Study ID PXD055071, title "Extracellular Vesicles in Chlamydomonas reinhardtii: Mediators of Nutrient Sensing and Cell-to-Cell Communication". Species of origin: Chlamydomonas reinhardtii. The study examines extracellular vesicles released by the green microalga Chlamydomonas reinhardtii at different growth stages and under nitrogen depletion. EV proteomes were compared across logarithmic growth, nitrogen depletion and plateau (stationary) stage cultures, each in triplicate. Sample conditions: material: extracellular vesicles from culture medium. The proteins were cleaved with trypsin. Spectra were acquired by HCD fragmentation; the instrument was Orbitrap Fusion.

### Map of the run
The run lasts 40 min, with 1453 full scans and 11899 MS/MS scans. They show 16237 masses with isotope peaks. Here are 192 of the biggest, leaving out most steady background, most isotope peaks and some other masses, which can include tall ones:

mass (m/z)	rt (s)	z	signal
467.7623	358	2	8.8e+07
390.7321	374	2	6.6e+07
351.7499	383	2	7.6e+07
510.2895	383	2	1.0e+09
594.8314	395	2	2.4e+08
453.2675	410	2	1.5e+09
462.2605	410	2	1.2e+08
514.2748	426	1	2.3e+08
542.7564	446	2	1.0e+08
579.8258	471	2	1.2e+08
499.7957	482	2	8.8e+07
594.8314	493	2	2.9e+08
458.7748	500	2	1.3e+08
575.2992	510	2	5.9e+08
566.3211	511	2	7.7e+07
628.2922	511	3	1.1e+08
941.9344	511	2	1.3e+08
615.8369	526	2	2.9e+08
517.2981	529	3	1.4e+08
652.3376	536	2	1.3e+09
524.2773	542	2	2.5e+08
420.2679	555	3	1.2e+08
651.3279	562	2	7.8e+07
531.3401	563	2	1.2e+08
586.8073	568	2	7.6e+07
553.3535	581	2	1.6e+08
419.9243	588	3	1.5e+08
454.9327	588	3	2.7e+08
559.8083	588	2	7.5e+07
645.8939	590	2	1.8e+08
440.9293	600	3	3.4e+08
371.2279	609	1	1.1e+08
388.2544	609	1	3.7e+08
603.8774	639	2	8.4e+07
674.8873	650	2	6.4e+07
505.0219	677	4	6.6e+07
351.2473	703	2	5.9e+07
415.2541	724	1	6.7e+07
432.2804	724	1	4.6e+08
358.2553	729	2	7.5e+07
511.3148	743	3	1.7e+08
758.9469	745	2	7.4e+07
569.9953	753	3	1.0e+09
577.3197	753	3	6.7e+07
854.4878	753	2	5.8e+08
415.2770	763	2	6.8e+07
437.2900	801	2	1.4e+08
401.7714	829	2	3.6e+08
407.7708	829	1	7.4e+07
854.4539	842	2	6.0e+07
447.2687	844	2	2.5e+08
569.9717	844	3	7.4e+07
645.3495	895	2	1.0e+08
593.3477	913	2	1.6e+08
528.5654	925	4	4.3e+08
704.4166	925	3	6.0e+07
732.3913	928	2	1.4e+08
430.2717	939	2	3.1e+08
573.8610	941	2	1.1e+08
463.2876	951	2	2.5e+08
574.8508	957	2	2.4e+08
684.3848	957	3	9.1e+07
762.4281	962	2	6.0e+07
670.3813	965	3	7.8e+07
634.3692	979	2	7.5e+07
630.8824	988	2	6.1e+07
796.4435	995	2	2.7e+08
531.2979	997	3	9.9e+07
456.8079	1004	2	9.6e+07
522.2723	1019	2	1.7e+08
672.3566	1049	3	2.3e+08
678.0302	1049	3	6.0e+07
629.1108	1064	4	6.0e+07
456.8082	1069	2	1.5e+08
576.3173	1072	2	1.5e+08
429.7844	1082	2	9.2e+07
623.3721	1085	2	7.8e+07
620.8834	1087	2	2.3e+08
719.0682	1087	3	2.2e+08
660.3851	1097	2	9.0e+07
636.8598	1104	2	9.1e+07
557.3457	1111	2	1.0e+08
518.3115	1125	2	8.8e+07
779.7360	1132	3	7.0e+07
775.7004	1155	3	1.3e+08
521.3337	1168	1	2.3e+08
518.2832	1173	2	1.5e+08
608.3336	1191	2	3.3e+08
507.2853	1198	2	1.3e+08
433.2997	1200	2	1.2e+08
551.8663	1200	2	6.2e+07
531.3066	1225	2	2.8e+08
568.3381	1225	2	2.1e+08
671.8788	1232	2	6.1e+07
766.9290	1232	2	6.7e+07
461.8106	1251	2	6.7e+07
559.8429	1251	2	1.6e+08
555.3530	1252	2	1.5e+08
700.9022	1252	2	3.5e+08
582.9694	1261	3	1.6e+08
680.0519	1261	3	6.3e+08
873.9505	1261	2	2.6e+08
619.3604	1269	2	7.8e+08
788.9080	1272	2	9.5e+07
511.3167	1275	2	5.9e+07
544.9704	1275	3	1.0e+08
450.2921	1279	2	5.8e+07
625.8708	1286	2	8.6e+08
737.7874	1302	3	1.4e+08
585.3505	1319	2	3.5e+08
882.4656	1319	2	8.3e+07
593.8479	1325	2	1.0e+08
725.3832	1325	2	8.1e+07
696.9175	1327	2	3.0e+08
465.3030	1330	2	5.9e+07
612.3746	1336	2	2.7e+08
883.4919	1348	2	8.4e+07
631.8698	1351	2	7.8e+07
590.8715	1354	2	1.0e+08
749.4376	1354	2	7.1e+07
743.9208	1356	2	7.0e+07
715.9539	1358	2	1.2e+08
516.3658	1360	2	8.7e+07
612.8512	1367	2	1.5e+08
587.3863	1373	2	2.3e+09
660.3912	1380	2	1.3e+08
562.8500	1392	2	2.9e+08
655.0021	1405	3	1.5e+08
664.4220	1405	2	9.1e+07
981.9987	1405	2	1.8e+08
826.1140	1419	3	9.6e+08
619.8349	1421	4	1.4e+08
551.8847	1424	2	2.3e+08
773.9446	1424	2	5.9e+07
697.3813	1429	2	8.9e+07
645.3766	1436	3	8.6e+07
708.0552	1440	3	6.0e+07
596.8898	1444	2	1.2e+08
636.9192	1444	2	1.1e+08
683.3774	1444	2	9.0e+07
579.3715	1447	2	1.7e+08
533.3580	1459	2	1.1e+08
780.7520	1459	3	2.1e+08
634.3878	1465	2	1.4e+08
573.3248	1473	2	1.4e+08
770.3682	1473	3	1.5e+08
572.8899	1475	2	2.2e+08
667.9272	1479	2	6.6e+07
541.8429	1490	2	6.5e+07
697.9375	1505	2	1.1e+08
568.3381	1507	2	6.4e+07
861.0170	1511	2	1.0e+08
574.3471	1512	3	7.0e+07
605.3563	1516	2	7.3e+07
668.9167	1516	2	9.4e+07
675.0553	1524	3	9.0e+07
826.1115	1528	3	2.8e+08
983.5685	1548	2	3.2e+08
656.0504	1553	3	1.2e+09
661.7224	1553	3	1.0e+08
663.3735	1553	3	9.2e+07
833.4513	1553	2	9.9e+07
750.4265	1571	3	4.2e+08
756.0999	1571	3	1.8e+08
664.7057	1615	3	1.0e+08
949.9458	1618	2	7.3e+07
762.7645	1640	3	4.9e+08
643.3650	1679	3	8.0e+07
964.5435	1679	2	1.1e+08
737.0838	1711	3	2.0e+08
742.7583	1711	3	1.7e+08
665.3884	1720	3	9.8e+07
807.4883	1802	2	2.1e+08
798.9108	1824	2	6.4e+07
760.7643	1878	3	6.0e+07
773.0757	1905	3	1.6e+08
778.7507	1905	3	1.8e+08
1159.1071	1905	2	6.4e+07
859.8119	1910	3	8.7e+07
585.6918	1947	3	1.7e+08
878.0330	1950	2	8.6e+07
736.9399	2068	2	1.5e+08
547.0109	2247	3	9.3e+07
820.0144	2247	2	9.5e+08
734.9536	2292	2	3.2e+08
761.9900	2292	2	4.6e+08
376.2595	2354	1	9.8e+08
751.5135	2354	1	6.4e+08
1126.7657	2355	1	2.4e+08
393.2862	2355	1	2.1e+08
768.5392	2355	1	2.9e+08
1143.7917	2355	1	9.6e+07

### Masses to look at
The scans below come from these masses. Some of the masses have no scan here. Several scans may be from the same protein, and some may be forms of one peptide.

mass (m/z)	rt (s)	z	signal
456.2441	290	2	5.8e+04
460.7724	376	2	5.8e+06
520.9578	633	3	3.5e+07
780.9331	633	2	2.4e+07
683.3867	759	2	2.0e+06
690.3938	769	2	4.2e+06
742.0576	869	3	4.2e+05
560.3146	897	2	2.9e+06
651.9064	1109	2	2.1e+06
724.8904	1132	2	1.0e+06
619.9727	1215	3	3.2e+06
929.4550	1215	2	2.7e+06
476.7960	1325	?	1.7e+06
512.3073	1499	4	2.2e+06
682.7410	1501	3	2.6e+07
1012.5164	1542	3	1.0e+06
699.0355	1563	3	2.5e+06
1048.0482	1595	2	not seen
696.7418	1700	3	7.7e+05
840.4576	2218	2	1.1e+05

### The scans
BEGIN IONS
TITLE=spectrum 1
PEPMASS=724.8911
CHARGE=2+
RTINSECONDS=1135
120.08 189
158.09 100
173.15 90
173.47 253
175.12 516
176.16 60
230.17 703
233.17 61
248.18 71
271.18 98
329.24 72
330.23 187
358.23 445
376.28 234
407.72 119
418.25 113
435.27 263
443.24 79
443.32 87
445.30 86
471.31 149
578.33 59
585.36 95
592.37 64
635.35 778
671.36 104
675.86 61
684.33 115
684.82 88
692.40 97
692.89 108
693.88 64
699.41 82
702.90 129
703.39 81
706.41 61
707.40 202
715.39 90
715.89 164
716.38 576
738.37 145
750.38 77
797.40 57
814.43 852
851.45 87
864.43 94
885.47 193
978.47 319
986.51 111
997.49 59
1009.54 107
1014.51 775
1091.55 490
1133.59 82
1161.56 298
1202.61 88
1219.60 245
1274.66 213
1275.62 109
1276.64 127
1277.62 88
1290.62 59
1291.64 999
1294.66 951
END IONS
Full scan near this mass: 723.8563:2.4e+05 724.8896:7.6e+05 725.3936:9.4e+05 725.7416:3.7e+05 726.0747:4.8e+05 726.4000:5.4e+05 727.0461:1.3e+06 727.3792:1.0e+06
Identified fragments: 120.08 [imm(F)]; 158.09 [y1-NH3]; 175.12 [y1]; 230.17 [intact tag]; 271.18 [y2-NH3]; 330.23 [a1]; 358.23 [b1]; 418.25 [y3-NH3]; 435.27 [y3]; 443.32 [a2]; 471.31 [b2]; 585.36 [b3]; 635.35 [y5]; 699.41 [b4]; 715.89 [p-H2O²⁺]; 716.38 [p-NH3²⁺]; 750.38 [y6]; 797.40 [b5-NH3]; 814.43 [b5]; 864.43 [y7]; 885.47 [b6]; 978.47 [y8]; 986.51 [a7]; 997.49 [b7-NH3]; 1014.51 [b7]; 1091.55 [y9]; 1133.59 [a8]; 1161.56 [b8]; 1274.66 [b9]
Proposed peptide: [TMT6plex]-QINNDAEFLR - 99%
Source protein: 1-phosphatidylinositol-4-phosphate 5-kinase (CHLRE_09g400478v5, A0A2K3DEZ1)

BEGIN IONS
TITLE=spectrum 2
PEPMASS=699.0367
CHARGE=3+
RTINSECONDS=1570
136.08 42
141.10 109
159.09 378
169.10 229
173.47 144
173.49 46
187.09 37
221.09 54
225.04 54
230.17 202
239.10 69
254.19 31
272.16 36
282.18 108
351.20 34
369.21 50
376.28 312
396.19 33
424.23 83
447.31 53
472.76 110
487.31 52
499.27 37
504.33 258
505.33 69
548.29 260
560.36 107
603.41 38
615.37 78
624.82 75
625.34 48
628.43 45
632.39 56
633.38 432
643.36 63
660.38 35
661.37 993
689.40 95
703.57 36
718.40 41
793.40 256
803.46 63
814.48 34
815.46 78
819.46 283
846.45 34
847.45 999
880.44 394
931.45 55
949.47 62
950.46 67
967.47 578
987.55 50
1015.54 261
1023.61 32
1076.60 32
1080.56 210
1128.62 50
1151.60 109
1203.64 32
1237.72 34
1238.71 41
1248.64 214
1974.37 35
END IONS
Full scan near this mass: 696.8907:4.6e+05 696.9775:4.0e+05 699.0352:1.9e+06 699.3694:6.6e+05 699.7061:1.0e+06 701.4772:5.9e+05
Identified fragments: 141.10 [internal-PA-CO]; 159.09 [imm(W)]; 169.10 [internal-PA]; 230.17 [intact tag]; 272.16 [internal-ALS]; 282.18 [internal-PAL]; 369.21 [internal-PALS]; 376.28 [y1]; 487.31 [y2-NH3]; 504.33 [y2]; 548.29 [b4]; 615.37 [y3-H2O]; 624.82 [y9²⁺]; 633.38 [y3]; 643.36 [b5-H2O]; 661.37 [b5]; 793.40 [y4]; 819.46 [a6]; 847.45 [b6]; 880.44 [y5]; 949.47 [y6-H2O]; 950.46 [y6-NH3]; 967.47 [y6]; 987.55 [a8]; 1015.54 [b8]; 1080.56 [y7]; 1128.62 [b9]; 1151.60 [y8]; 1248.64 [y9]
Proposed peptide: [TMT6plex]-GSSSLWPALSSC[Carbamidomethyl]Q[Deamidated]QK[TMT6plex] - 98%
Source protein: Pherophorin domain-containing protein (CHLRE_09g396100v5, A0A2K3DD77)

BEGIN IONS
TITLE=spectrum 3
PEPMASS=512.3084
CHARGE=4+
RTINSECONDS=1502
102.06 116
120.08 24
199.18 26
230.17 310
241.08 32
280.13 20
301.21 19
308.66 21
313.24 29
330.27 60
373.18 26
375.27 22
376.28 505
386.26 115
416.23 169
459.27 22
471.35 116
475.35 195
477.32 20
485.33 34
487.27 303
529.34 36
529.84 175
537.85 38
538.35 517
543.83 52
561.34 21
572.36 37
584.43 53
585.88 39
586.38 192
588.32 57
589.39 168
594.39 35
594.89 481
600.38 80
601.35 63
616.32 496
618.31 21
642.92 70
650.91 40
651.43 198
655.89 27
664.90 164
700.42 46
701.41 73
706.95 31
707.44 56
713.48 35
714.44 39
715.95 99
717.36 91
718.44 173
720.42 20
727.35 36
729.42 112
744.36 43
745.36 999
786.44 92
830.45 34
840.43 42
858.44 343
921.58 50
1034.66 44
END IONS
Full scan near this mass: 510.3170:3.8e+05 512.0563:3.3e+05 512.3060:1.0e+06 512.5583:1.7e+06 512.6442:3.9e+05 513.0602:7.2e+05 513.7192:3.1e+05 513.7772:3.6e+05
Identified fragments: 102.06 [imm(E)]; 230.17 [intact tag]; 301.21 [b1]; 376.28 [y1]; 416.23 [b2]; 471.35 [internal-LK[TMT6plex]]; 475.35 [y2]; 487.27 [b3]; 529.34 [y5-H2O²⁺]; 529.84 [y5-NH3²⁺]; 538.35 [y5²⁺]; 572.36 [y3-NH3]; 584.43 [internal-LLK[TMT6plex]]; 585.88 [y6-H2O²⁺]; 586.38 [y6-NH3²⁺]; 589.39 [y3]; 594.89 [y6²⁺]; 601.35 [internal-K[TMT6plex]EN]; 616.32 [b4]; 642.92 [y7-NH3²⁺]; 651.43 [y7²⁺]; 655.89 [b8-H2O²⁺]; 664.90 [b8²⁺]; 700.42 [y4-H2O]; 701.41 [y4-NH3]; 706.95 [y8-H2O²⁺]; 707.44 [y8-NH3²⁺]; 713.48 [internal-ELLK[TMT6plex]]; 714.44 [internal-LK[TMT6plex]EN]; 715.95 [y8²⁺]; 718.44 [y4]; 727.35 [b5-H2O]; 729.42 [b9²⁺]; 745.36 [b5]; 786.44 [b10²⁺]; 830.45 [a6]; 840.43 [b6-H2O]; 858.44 [b6]
Proposed peptide: [TMT6plex]-ADAEELLK[TMT6plex]ENVK[TMT6plex] - 99%
Source protein: Oxygen-evolving enhancer protein 1, chloroplastic (PSBO, P12853)

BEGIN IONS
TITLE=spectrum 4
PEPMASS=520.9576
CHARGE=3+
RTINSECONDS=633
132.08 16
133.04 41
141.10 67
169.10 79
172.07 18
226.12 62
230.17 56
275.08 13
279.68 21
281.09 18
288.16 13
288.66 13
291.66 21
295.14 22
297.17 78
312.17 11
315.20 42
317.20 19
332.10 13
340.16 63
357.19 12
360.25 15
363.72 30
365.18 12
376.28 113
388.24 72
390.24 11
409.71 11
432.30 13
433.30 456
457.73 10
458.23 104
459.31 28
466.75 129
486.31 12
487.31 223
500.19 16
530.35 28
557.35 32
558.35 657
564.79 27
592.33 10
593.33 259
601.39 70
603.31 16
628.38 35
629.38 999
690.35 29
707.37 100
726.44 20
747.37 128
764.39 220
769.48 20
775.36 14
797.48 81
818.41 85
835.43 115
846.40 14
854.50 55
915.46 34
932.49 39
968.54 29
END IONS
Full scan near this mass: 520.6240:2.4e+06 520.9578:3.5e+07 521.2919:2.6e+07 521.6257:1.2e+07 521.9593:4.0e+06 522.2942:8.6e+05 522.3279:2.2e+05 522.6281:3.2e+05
Identified fragments: 133.04 [imm(C(cam))]; 141.10 [internal-AP-CO]; 169.10 [internal-AP]; 172.07 [internal-GN]; 226.12 [internal-PAG]; 230.17 [intact tag]; 275.08 [internal-NC[Carbamidomethyl]]; 288.66 [y3-NH3²⁺]; 297.17 [y3²⁺]; 317.20 [b1]; 332.10 [internal-GNC[Carbamidomethyl]]; 340.16 [internal-PAGN]; 360.25 [a2]; 376.28 [y1]; 388.24 [b2]; 409.71 [y6-NH3²⁺]; 433.30 [y2]; 458.23 [y7-NH3²⁺]; 459.31 [a3]; 466.75 [y7²⁺]; 487.31 [b3]; 500.19 [internal-PAGNC[Carbamidomethyl]]; 530.35 [a4]; 558.35 [b4]; 593.33 [y3]; 601.39 [a5]; 629.38 [b5]; 690.35 [y4-NH3]; 707.37 [y4]; 726.44 [b6]; 747.37 [y5-NH3]; 764.39 [y5]; 769.48 [a7]; 797.48 [b7]; 818.41 [y6-NH3]; 835.43 [y6]; 854.50 [b8]; 915.46 [y7-NH3]; 932.49 [y7]; 968.54 [b9]
Proposed peptide: [TMT6plex]-SAVAAPAGNC[Carbamidomethyl]GK[TMT6plex] - 99%
Source protein: Pherophorin domain-containing protein (CHLRE_09g396100v5, A0A2K3DD77)

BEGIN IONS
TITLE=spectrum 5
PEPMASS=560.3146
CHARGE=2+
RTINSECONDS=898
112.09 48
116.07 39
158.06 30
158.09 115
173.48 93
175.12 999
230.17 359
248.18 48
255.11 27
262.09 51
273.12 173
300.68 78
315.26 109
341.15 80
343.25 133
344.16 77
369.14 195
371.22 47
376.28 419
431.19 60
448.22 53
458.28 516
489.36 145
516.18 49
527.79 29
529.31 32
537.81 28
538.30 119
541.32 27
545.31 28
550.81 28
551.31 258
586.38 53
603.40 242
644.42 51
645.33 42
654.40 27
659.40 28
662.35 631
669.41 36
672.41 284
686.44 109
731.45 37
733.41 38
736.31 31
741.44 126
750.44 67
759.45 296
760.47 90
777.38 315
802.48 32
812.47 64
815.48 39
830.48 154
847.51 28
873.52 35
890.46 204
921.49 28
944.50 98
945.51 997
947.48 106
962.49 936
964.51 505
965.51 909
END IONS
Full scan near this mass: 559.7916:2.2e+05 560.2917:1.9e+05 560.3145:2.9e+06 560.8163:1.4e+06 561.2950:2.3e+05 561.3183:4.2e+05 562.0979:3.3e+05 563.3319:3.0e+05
Identified fragments: 112.09 [imm(R-NH3)]; 158.09 [y1-NH3]; 175.12 [y1]; 230.17 [intact tag]; 273.12 [y2-NH3]; 315.26 [a1]; 343.25 [b1]; 344.16 [y3-NH3]; 431.19 [y4-NH3]; 448.22 [y4]; 458.28 [b2]; 541.32 [b3-H2O]; 551.31 [p-H2O²⁺]; 644.42 [a4]; 654.40 [b4-H2O]; 662.35 [y6]; 672.41 [b4]; 731.45 [a5]; 741.44 [b5-H2O]; 759.45 [b5]; 777.38 [y7]; 812.47 [b6-H2O]; 830.48 [b6]; 945.51 [b7]
Proposed peptide: [TMT6plex]-LDTLSADR - 99%
Source protein: Uncharacterized protein (CHLRE_15g636250v5, A0A2K3CWH1)

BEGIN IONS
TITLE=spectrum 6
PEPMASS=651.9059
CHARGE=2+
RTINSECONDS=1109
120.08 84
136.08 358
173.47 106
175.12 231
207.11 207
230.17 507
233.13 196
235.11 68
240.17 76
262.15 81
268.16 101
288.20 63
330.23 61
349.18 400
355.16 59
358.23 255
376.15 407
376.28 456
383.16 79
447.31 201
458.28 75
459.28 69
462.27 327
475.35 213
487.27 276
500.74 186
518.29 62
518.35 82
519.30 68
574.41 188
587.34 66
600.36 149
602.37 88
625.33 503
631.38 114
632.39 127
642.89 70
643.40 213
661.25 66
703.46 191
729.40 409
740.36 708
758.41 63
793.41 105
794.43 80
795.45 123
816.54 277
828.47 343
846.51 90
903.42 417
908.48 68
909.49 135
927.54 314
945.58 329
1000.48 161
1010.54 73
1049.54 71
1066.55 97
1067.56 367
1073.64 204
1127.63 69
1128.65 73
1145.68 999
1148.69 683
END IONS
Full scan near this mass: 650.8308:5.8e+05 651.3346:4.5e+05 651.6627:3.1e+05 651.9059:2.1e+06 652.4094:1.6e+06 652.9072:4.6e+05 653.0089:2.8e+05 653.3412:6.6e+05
Identified fragments: 230.17 [intact tag]; 330.23 [a1]; 358.23 [b1]; 376.28 [y1]; 459.28 [a2]; 475.35 [y2]; 487.27 [b2]; 574.41 [y3]; 600.36 [b3]; 643.40 [p-NH3²⁺]; 703.46 [y4]; 729.40 [b4]; 816.54 [y5]; 828.47 [b5]; 927.54 [b6]; 945.58 [y6]
Proposed peptide: [TMT6plex]-QELEVVK[TMT6plex] - 99%
Source protein: Complex 1 LYR protein domain-containing protein (CHLRE_08g382850v5, A8IZ28)

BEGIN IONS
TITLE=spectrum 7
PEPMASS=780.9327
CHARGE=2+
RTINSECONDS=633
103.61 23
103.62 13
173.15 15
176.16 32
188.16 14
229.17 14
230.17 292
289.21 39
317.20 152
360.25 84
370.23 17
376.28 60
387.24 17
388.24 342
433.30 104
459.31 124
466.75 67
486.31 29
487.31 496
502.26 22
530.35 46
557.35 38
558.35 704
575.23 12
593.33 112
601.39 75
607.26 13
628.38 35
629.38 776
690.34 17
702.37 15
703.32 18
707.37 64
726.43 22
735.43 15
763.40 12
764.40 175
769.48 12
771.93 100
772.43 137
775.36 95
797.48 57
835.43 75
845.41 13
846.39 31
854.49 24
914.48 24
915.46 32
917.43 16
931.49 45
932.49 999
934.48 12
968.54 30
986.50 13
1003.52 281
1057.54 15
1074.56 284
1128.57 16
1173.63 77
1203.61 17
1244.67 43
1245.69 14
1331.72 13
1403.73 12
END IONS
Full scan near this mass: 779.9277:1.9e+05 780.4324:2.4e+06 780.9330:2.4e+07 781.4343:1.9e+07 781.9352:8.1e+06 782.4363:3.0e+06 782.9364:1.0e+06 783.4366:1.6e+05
The same neutral mass as scan 4, at another charge and at about the same time. Shared peaks include that scan's y1, y2, y3, y4, y5, y6, y7 and y7²⁺.
Identified fragments: 230.17 [intact tag]; 289.21 [a1]; 317.20 [b1]; 360.25 [a2]; 370.23 [b2-H2O]; 376.28 [y1]; 388.24 [b2]; 433.30 [y2]; 459.31 [a3]; 466.75 [y7²⁺]; 487.31 [b3]; 502.26 [y8²⁺]; 530.35 [a4]; 558.35 [b4]; 593.33 [y3]; 601.39 [a5]; 629.38 [b5]; 690.34 [y4-NH3]; 707.37 [y4]; 726.43 [b6]; 764.40 [y5]; 769.48 [a7]; 771.93 [p-H2O²⁺]; 772.43 [p-NH3²⁺]; 797.48 [b7]; 835.43 [y6]; 854.49 [b8]; 915.46 [y7-NH3]; 932.49 [y7]; 968.54 [b9]; 986.50 [y8-NH3]; 1003.52 [y8]; 1057.54 [y9-NH3]; 1074.56 [y9]; 1128.57 [b10]; 1173.63 [y10]; 1244.67 [y11]
Proposed peptide: [TMT6plex]-SAVAAPAGNC[Carbamidomethyl]GK[TMT6plex] - 99%
Source protein: Pherophorin domain-containing protein (CHLRE_09g396100v5, A0A2K3DD77)

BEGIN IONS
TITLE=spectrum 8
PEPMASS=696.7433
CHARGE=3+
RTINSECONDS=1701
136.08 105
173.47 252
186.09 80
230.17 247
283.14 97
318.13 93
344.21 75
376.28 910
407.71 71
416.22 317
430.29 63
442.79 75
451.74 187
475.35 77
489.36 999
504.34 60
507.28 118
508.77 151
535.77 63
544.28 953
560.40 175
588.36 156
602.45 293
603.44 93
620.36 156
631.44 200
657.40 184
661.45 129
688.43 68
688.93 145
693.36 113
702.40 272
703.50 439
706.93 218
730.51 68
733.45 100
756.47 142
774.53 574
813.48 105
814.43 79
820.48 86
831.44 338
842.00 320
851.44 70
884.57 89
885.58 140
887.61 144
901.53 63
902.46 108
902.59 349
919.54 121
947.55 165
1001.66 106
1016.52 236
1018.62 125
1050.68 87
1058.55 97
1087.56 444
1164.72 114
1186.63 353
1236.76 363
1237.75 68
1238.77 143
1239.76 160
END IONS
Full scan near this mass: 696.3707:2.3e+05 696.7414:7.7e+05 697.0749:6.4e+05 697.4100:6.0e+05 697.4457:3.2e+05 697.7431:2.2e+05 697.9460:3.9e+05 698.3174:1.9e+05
Identified fragments: 186.09 [internal-AN]; 230.17 [intact tag]; 376.28 [y1]; 430.29 [b2]; 442.79 [y6-H2O²⁺]; 489.36 [y2]; 588.36 [b4]; 602.45 [y3]; 702.40 [b5]; 774.53 [y5]; 831.44 [b6]; 884.57 [y6-H2O]; 902.59 [y6]; 1001.66 [y7]; 1016.52 [b8]; 1087.56 [b9]; 1186.63 [b10]; 1239.76 [y10-H2O]
Proposed peptide: [TMT6plex]-SLSANEANAVQATLLK[TMT6plex] - 99%
Source protein: Protein kinase domain-containing protein (CHLRE_06g310100v5, A0A2K3DRM4)

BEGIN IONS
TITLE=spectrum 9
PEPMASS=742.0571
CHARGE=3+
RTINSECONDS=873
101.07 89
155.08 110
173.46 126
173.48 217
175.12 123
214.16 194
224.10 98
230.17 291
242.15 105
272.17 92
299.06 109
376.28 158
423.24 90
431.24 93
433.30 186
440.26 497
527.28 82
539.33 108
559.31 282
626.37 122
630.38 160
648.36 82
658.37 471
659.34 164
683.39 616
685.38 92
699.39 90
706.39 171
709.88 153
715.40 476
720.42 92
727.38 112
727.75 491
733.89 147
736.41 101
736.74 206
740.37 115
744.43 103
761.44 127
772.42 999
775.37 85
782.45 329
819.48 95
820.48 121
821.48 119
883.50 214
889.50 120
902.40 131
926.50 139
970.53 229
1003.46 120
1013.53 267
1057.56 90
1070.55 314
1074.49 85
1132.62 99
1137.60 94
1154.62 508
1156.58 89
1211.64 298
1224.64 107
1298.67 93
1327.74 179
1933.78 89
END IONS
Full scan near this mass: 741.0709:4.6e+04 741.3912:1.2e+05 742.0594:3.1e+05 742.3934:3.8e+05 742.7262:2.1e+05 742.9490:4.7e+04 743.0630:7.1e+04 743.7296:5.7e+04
Identified fragments: 155.08 [internal-GP]; 175.12 [y1]; 230.17 [intact tag]; 272.17 [y2]; 423.24 [y4-NH3]; 440.26 [y4]; 539.33 [y5]; 559.31 [b5]; 626.37 [y6]; 630.38 [a6]; 658.37 [b6]; 683.39 [y7]; 715.40 [b7]; 744.43 [a8]; 772.42 [b8]; 782.45 [y8]; 883.50 [y9]; 926.50 [b10]; 970.53 [y10]; 1013.53 [b11]; 1057.56 [y11]; 1070.55 [b12]; 1137.60 [y12-NH3]; 1154.62 [y12]; 1211.64 [y13]; 1298.67 [y14]
Proposed peptide: [TMT6plex]-GGGGTVGGPGSGPSSTVGSVPAPR - 99%
Source protein: 1-phosphatidylinositol-4-phosphate 5-kinase (CHLRE_09g400478v5, A0A2K3DEZ1)

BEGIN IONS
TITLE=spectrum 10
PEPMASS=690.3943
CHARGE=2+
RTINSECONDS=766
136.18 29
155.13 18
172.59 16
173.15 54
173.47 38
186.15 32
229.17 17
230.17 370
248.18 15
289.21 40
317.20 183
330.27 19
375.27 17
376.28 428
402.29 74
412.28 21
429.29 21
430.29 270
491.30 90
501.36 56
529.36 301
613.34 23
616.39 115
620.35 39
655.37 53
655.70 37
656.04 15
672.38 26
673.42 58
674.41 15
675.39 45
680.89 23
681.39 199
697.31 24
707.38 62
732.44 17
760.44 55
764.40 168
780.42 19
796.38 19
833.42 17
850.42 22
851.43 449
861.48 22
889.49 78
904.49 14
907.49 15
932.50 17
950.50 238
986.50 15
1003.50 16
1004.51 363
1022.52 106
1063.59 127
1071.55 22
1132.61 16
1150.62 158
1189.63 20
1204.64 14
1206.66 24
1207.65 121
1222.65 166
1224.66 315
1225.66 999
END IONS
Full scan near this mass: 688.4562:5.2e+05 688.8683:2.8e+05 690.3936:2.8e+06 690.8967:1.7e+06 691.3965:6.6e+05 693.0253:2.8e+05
Identified fragments: 230.17 [intact tag]; 289.21 [a1]; 317.20 [b1]; 376.28 [y1]; 402.29 [a2]; 412.28 [b2-H2O]; 430.29 [b2]; 491.30 [y2]; 501.36 [a3]; 529.36 [b3]; 616.39 [b4]; 620.35 [y3]; 673.42 [b5]; 681.39 [p-H2O²⁺]; 707.38 [y4]; 732.44 [a6]; 760.44 [b6]; 764.40 [y5]; 833.42 [y6-H2O]; 851.43 [y6]; 889.49 [b7]; 950.50 [y7]; 986.50 [b8-H2O]; 1004.51 [b8]; 1063.59 [y8]
Proposed peptide: [TMT6plex]-SLVSGSEDK[TMT6plex] - 99%
Source protein: Uncharacterized protein (CHLRE_08g364000v5, A0A2K3DGQ3)

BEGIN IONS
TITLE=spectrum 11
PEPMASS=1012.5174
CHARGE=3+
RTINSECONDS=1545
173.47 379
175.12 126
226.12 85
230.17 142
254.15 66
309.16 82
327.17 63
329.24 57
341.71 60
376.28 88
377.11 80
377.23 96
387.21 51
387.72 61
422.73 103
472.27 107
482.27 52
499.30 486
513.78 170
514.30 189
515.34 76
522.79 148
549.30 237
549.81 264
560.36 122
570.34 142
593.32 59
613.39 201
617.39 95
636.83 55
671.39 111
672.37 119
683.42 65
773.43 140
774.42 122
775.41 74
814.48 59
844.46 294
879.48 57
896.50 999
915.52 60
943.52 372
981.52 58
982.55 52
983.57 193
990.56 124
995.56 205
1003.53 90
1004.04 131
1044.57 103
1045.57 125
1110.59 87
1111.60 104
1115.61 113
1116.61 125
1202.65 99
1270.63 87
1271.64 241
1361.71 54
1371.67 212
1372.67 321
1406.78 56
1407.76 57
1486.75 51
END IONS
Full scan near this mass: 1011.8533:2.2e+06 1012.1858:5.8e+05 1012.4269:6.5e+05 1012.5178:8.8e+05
Identified fragments: 175.12 [y1]; 226.12 [internal-PQ]; 230.17 [intact tag]; 309.16 [internal-PQT-H2O]; 327.17 [internal-PQT]; 329.24 [b1]; 377.11 [internal-TC[Carbamidomethyl]D]; 482.27 [y5-NH3]; 499.30 [y5]; 570.34 [y6]; 613.39 [b5]; 671.39 [y7]; 773.43 [b6]; 844.46 [b7]; 879.48 [y9-NH3]; 896.50 [y9]; 943.52 [b8]; 995.56 [y10]; 1044.57 [b9]; 1045.57 [b9 M+1]; 1110.59 [y11]; 1115.61 [b10]; 1116.61 [b10 M+1]; 1202.65 [b11]; 1270.63 [y12]; 1271.64 [y12 M+1]; 1371.67 [y13]; 1372.67 [y13 M+1]
Proposed peptide: [TMT6plex]-VGGAVC[Carbamidomethyl]AVTASSATSITC[Carbamidomethyl]DVPQTAPAGVR picked at isotope +3 - 99%
Source protein: Fibrocystin-L (CHLRE_07g340450v5, A0A2K3DKH4)

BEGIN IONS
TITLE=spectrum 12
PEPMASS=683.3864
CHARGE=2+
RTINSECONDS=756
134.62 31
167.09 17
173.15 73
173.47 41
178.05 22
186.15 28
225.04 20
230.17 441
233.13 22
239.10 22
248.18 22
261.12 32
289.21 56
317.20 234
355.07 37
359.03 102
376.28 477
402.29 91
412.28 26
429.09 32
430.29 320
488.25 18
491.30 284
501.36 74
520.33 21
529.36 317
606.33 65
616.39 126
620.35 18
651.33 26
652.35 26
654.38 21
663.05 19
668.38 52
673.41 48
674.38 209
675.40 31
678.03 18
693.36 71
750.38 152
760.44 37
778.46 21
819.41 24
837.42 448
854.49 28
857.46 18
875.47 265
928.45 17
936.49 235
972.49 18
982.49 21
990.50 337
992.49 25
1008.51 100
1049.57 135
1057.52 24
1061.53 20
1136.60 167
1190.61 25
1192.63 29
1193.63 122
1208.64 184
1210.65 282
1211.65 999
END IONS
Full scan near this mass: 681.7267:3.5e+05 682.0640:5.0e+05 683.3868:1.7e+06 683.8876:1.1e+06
Identified fragments: 230.17 [intact tag]; 289.21 [a1]; 317.20 [b1]; 376.28 [y1]; 402.29 [a2]; 412.28 [b2-H2O]; 430.29 [b2]; 491.30 [y2]; 501.36 [a3]; 529.36 [b3]; 606.33 [y3]; 616.39 [b4]; 673.41 [b5]; 674.38 [p-H2O²⁺]; 693.36 [y4]; 750.38 [y5]; 760.44 [b6]; 819.41 [y6-H2O]; 837.42 [y6]; 857.46 [b7-H2O]; 875.47 [b7]; 936.49 [y7]; 972.49 [b8-H2O]; 990.50 [b8]; 1049.57 [y8]
Proposed peptide: [TMT6plex]-SLVSGSDDK[TMT6plex] - 99%
Source protein: Uncharacterized protein (CHLRE_08g364000v5, A0A2K3DGQ3)

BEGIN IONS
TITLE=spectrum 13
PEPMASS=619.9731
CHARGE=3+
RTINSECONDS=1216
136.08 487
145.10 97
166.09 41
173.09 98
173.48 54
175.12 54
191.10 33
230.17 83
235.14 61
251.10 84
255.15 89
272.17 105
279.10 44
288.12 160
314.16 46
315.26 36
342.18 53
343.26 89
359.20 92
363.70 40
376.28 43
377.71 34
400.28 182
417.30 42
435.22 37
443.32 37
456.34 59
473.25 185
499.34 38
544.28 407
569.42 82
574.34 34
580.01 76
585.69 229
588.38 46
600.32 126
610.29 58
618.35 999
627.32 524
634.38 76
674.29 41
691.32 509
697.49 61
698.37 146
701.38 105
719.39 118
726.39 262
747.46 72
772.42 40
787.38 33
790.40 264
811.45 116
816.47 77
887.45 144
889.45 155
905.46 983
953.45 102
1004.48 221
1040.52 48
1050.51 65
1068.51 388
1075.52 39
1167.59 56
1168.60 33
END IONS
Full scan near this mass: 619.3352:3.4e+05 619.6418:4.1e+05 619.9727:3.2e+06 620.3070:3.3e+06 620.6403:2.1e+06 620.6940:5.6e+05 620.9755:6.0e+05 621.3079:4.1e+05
Identified fragments: 136.08 [imm(Y)]; 145.10 [internal-TA-CO]; 173.09 [internal-TA]; 175.12 [y1]; 230.17 [intact tag]; 251.10 [internal-DY-CO]; 255.15 [y2-NH3]; 272.17 [y2]; 279.10 [internal-DY]; 288.12 [internal-TAD]; 315.26 [a1]; 342.18 [y3-NH3]; 343.26 [b1]; 359.20 [y3]; 400.28 [b2]; 473.25 [y4]; 544.28 [y5]; 618.35 [b3]; 627.32 [y6-CH4SO]; 674.29 [y6-NH3]; 691.32 [y6]; 701.38 [b4-H2O]; 719.39 [b4]; 726.39 [y7-CH4SO]; 772.42 [b5-H2O]; 887.45 [b6-H2O]; 889.45 [y8-CH4SO]; 905.46 [b6]; 953.45 [y8]; 1004.48 [y9-CH4SO]; 1050.51 [b7-H2O]; 1075.52 [y10-CH4SO]; 1167.59 [b8]
Proposed peptide: [TMT6plex]-LGW[Dioxidation]TADYVM[Oxidation]ANSPR - 90%
Source protein: Pherophorin domain-containing protein (CHLRE_09g396100v5, A0A2K3DD77)

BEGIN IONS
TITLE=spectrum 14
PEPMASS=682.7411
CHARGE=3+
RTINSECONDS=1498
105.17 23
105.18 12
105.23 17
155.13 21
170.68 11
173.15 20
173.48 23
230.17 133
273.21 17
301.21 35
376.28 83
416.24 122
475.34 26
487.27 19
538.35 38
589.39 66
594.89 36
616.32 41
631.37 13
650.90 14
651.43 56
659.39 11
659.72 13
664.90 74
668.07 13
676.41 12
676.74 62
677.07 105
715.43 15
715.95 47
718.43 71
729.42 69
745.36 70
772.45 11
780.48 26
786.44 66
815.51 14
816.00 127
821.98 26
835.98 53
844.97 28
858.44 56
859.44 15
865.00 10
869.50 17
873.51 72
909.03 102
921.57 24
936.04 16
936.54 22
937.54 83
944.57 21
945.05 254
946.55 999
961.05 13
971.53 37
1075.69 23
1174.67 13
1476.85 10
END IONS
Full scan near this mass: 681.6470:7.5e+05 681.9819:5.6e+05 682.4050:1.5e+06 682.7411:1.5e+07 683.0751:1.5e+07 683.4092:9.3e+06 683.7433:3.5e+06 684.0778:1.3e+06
The same neutral mass as scan 3, at another charge and at about the same time. Shared peaks include that scan's y1, y2, y3, y4, y5²⁺, y6²⁺, y7²⁺ and y8²⁺.
Identified fragments: 230.17 [intact tag]; 273.21 [a1]; 301.21 [b1]; 376.28 [y1]; 416.24 [b2]; 475.34 [y2]; 487.27 [b3]; 538.35 [y5²⁺]; 589.39 [y3]; 594.89 [y6²⁺]; 616.32 [b4]; 651.43 [y7²⁺]; 664.90 [b8²⁺]; 676.74 [p-H2O³⁺]; 677.07 [p-NH3³⁺]; 715.95 [y8²⁺]; 718.43 [y4]; 729.42 [b9²⁺]; 745.36 [b5]; 780.48 [y9²⁺]; 786.44 [b10²⁺]; 816.00 [y10²⁺]; 835.98 [b11²⁺]; 858.44 [b6]; 865.00 [y11-NH3²⁺]; 873.51 [y11²⁺]; 971.53 [b7]; 1075.69 [y5]
Proposed peptide: [TMT6plex]-ADAEELLK[TMT6plex]ENVK[TMT6plex] - 99%
Source protein: Oxygen-evolving enhancer protein 1, chloroplastic (PSBO, P12853)

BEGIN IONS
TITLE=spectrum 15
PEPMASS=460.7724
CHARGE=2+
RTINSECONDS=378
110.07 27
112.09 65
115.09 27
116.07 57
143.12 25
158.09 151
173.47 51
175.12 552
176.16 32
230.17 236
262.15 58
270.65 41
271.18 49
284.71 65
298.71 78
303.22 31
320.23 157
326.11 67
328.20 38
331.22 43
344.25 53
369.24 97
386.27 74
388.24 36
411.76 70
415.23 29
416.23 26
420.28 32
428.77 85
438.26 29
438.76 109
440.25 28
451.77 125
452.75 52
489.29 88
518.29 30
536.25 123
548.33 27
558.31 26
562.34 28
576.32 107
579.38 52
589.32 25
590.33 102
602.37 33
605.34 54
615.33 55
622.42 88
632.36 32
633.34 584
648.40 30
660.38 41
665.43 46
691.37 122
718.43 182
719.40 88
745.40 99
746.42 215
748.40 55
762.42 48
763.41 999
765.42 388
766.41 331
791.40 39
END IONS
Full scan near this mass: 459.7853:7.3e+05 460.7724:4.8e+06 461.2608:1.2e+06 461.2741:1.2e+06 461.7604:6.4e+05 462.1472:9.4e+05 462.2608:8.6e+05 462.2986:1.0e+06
Identified fragments: 112.09 [imm(R-NH3)]; 158.09 [y1-NH3]; 175.12 [y1]; 230.17 [intact tag]; 271.18 [y2-NH3]; 303.22 [a1]; 328.20 [y3-NH3]; 331.22 [b1]; 388.24 [b2]; 415.23 [y4-NH3]; 451.77 [p-H2O²⁺]; 489.29 [b3]; 548.33 [a4]; 558.31 [b4-H2O]; 576.32 [b4]; 590.33 [y6]; 605.34 [a5]; 615.33 [b5-H2O]; 633.34 [b5]
Proposed peptide: [TMT6plex]-TGTSGLR - 99%
Source protein: phosphoglucomutase (alpha-D-glucose-1,6-bisphosphate-dependent) (CHLRE_06g278210v5, A8J8Z1)

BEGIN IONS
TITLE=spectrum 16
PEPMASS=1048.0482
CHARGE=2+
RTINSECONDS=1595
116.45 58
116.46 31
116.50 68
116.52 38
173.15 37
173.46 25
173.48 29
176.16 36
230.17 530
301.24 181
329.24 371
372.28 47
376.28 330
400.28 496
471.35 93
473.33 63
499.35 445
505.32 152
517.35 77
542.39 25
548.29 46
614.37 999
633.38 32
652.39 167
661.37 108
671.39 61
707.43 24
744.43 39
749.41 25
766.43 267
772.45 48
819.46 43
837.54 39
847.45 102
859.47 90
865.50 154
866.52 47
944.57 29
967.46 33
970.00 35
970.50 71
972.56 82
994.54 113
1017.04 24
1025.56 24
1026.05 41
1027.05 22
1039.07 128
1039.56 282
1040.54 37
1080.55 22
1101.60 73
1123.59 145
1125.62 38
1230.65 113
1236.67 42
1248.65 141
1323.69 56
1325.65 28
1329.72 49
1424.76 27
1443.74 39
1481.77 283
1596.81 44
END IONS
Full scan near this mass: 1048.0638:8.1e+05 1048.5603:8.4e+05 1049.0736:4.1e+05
Same neutral mass as scan 2, at another charge and at about the same time. A modification may sit on another residue here, which would move the fragments between the two sites. Recurring here: scan 2's b4, b5, b6, y1, y3, y6, y7 and y9.
Identified fragments: 230.17 [intact tag]; 376.28 [y1]; 505.32 [y2]; 548.29 [b4]; 633.38 [y3]; 661.37 [b5]; 847.45 [b6]; 967.46 [y6]; 1080.55 [y7]; 1230.65 [y9-H2O]; 1248.65 [y9]
Proposed peptide: [TMT6plex]-GSSSLWPALSSC[Carbamidomethyl]QQ[Deamidated]K[TMT6plex] - 85%
Source protein: Pherophorin domain-containing protein (CHLRE_09g396100v5, A0A2K3DD77)

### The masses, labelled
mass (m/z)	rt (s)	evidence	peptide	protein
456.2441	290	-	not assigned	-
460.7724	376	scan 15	[TMT6plex]-TGTSGLR	phosphoglucomutase (alpha-D-glucose-1,6-bisphosphate-dependent) (A8J8Z1)
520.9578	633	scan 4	[TMT6plex]-SAVAAPAGNC[Carbamidomethyl]GK[TMT6plex]	Pherophorin domain-containing protein (A0A2K3DD77)
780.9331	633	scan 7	[TMT6plex]-SAVAAPAGNC[Carbamidomethyl]GK[TMT6plex]	Pherophorin domain-containing protein (A0A2K3DD77)
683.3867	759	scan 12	[TMT6plex]-SLVSGSDDK[TMT6plex]	Uncharacterized protein (A0A2K3DGQ3)
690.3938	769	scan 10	[TMT6plex]-SLVSGSEDK[TMT6plex]	Uncharacterized protein (A0A2K3DGQ3)
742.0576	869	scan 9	[TMT6plex]-GGGGTVGGPGSGPSSTVGSVPAPR	1-phosphatidylinositol-4-phosphate 5-kinase (A0A2K3DEZ1)
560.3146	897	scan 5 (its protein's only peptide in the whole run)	[TMT6plex]-LDTLSADR	Uncharacterized protein (A0A2K3CWH1) (rests on one peptide)
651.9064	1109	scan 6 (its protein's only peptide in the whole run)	[TMT6plex]-QELEVVK[TMT6plex]	Complex 1 LYR protein domain-containing protein (A8IZ28) (rests on one peptide)
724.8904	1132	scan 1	[TMT6plex]-QINNDAEFLR	1-phosphatidylinositol-4-phosphate 5-kinase (A0A2K3DEZ1)
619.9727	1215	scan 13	[TMT6plex]-LGW[Dioxidation]TADYVM[Oxidation]ANSPR	Pherophorin domain-containing protein (A0A2K3DD77)
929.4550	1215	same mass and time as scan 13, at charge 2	[TMT6plex]-LGW[Dioxidation]TADYVM[Oxidation]ANSPR	Pherophorin domain-containing protein (A0A2K3DD77)
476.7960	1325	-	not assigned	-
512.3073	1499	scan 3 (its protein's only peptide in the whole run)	[TMT6plex]-ADAEELLK[TMT6plex]ENVK[TMT6plex]	PSBO (rests on one peptide)
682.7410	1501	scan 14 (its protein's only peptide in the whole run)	[TMT6plex]-ADAEELLK[TMT6plex]ENVK[TMT6plex]	PSBO (rests on one peptide)
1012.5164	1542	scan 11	[TMT6plex]-VGGAVC[Carbamidomethyl]AVTASSATSITC[Carbamidomethyl]DVPQTAPAGVR picked at isotope +3	Fibrocystin-L (A0A2K3DKH4)
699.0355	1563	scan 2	[TMT6plex]-GSSSLWPALSSC[Carbamidomethyl]Q[Deamidated]QK[TMT6plex]	Pherophorin domain-containing protein (A0A2K3DD77)
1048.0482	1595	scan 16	[TMT6plex]-GSSSLWPALSSC[Carbamidomethyl]QQ[Deamidated]K[TMT6plex]	Pherophorin domain-containing protein (A0A2K3DD77)
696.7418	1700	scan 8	[TMT6plex]-SLSANEANAVQATLLK[TMT6plex]	Protein kinase domain-containing protein (A0A2K3DRM4)
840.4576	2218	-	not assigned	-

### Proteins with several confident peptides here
- Scans 1 and 9: 2 peptides of 1-phosphatidylinositol-4-phosphate 5-kinase (CHLRE_09g400478v5, A0A2K3DEZ1). These scans cover residues 334-357 and 574-583 of its 953 residues.
- Scans 2, 4, 7, 13 and 16: 3 peptides of Pherophorin domain-containing protein (CHLRE_09g396100v5, A0A2K3DD77). These scans cover residues 18-32, 58-69 and 121-134 of its 175 residues.
- Scans 10 and 12: 2 peptides of Uncharacterized protein (CHLRE_08g364000v5, A0A2K3DGQ3). These scans cover residues 1442-1450 and 1526-1534 of its 2032 residues.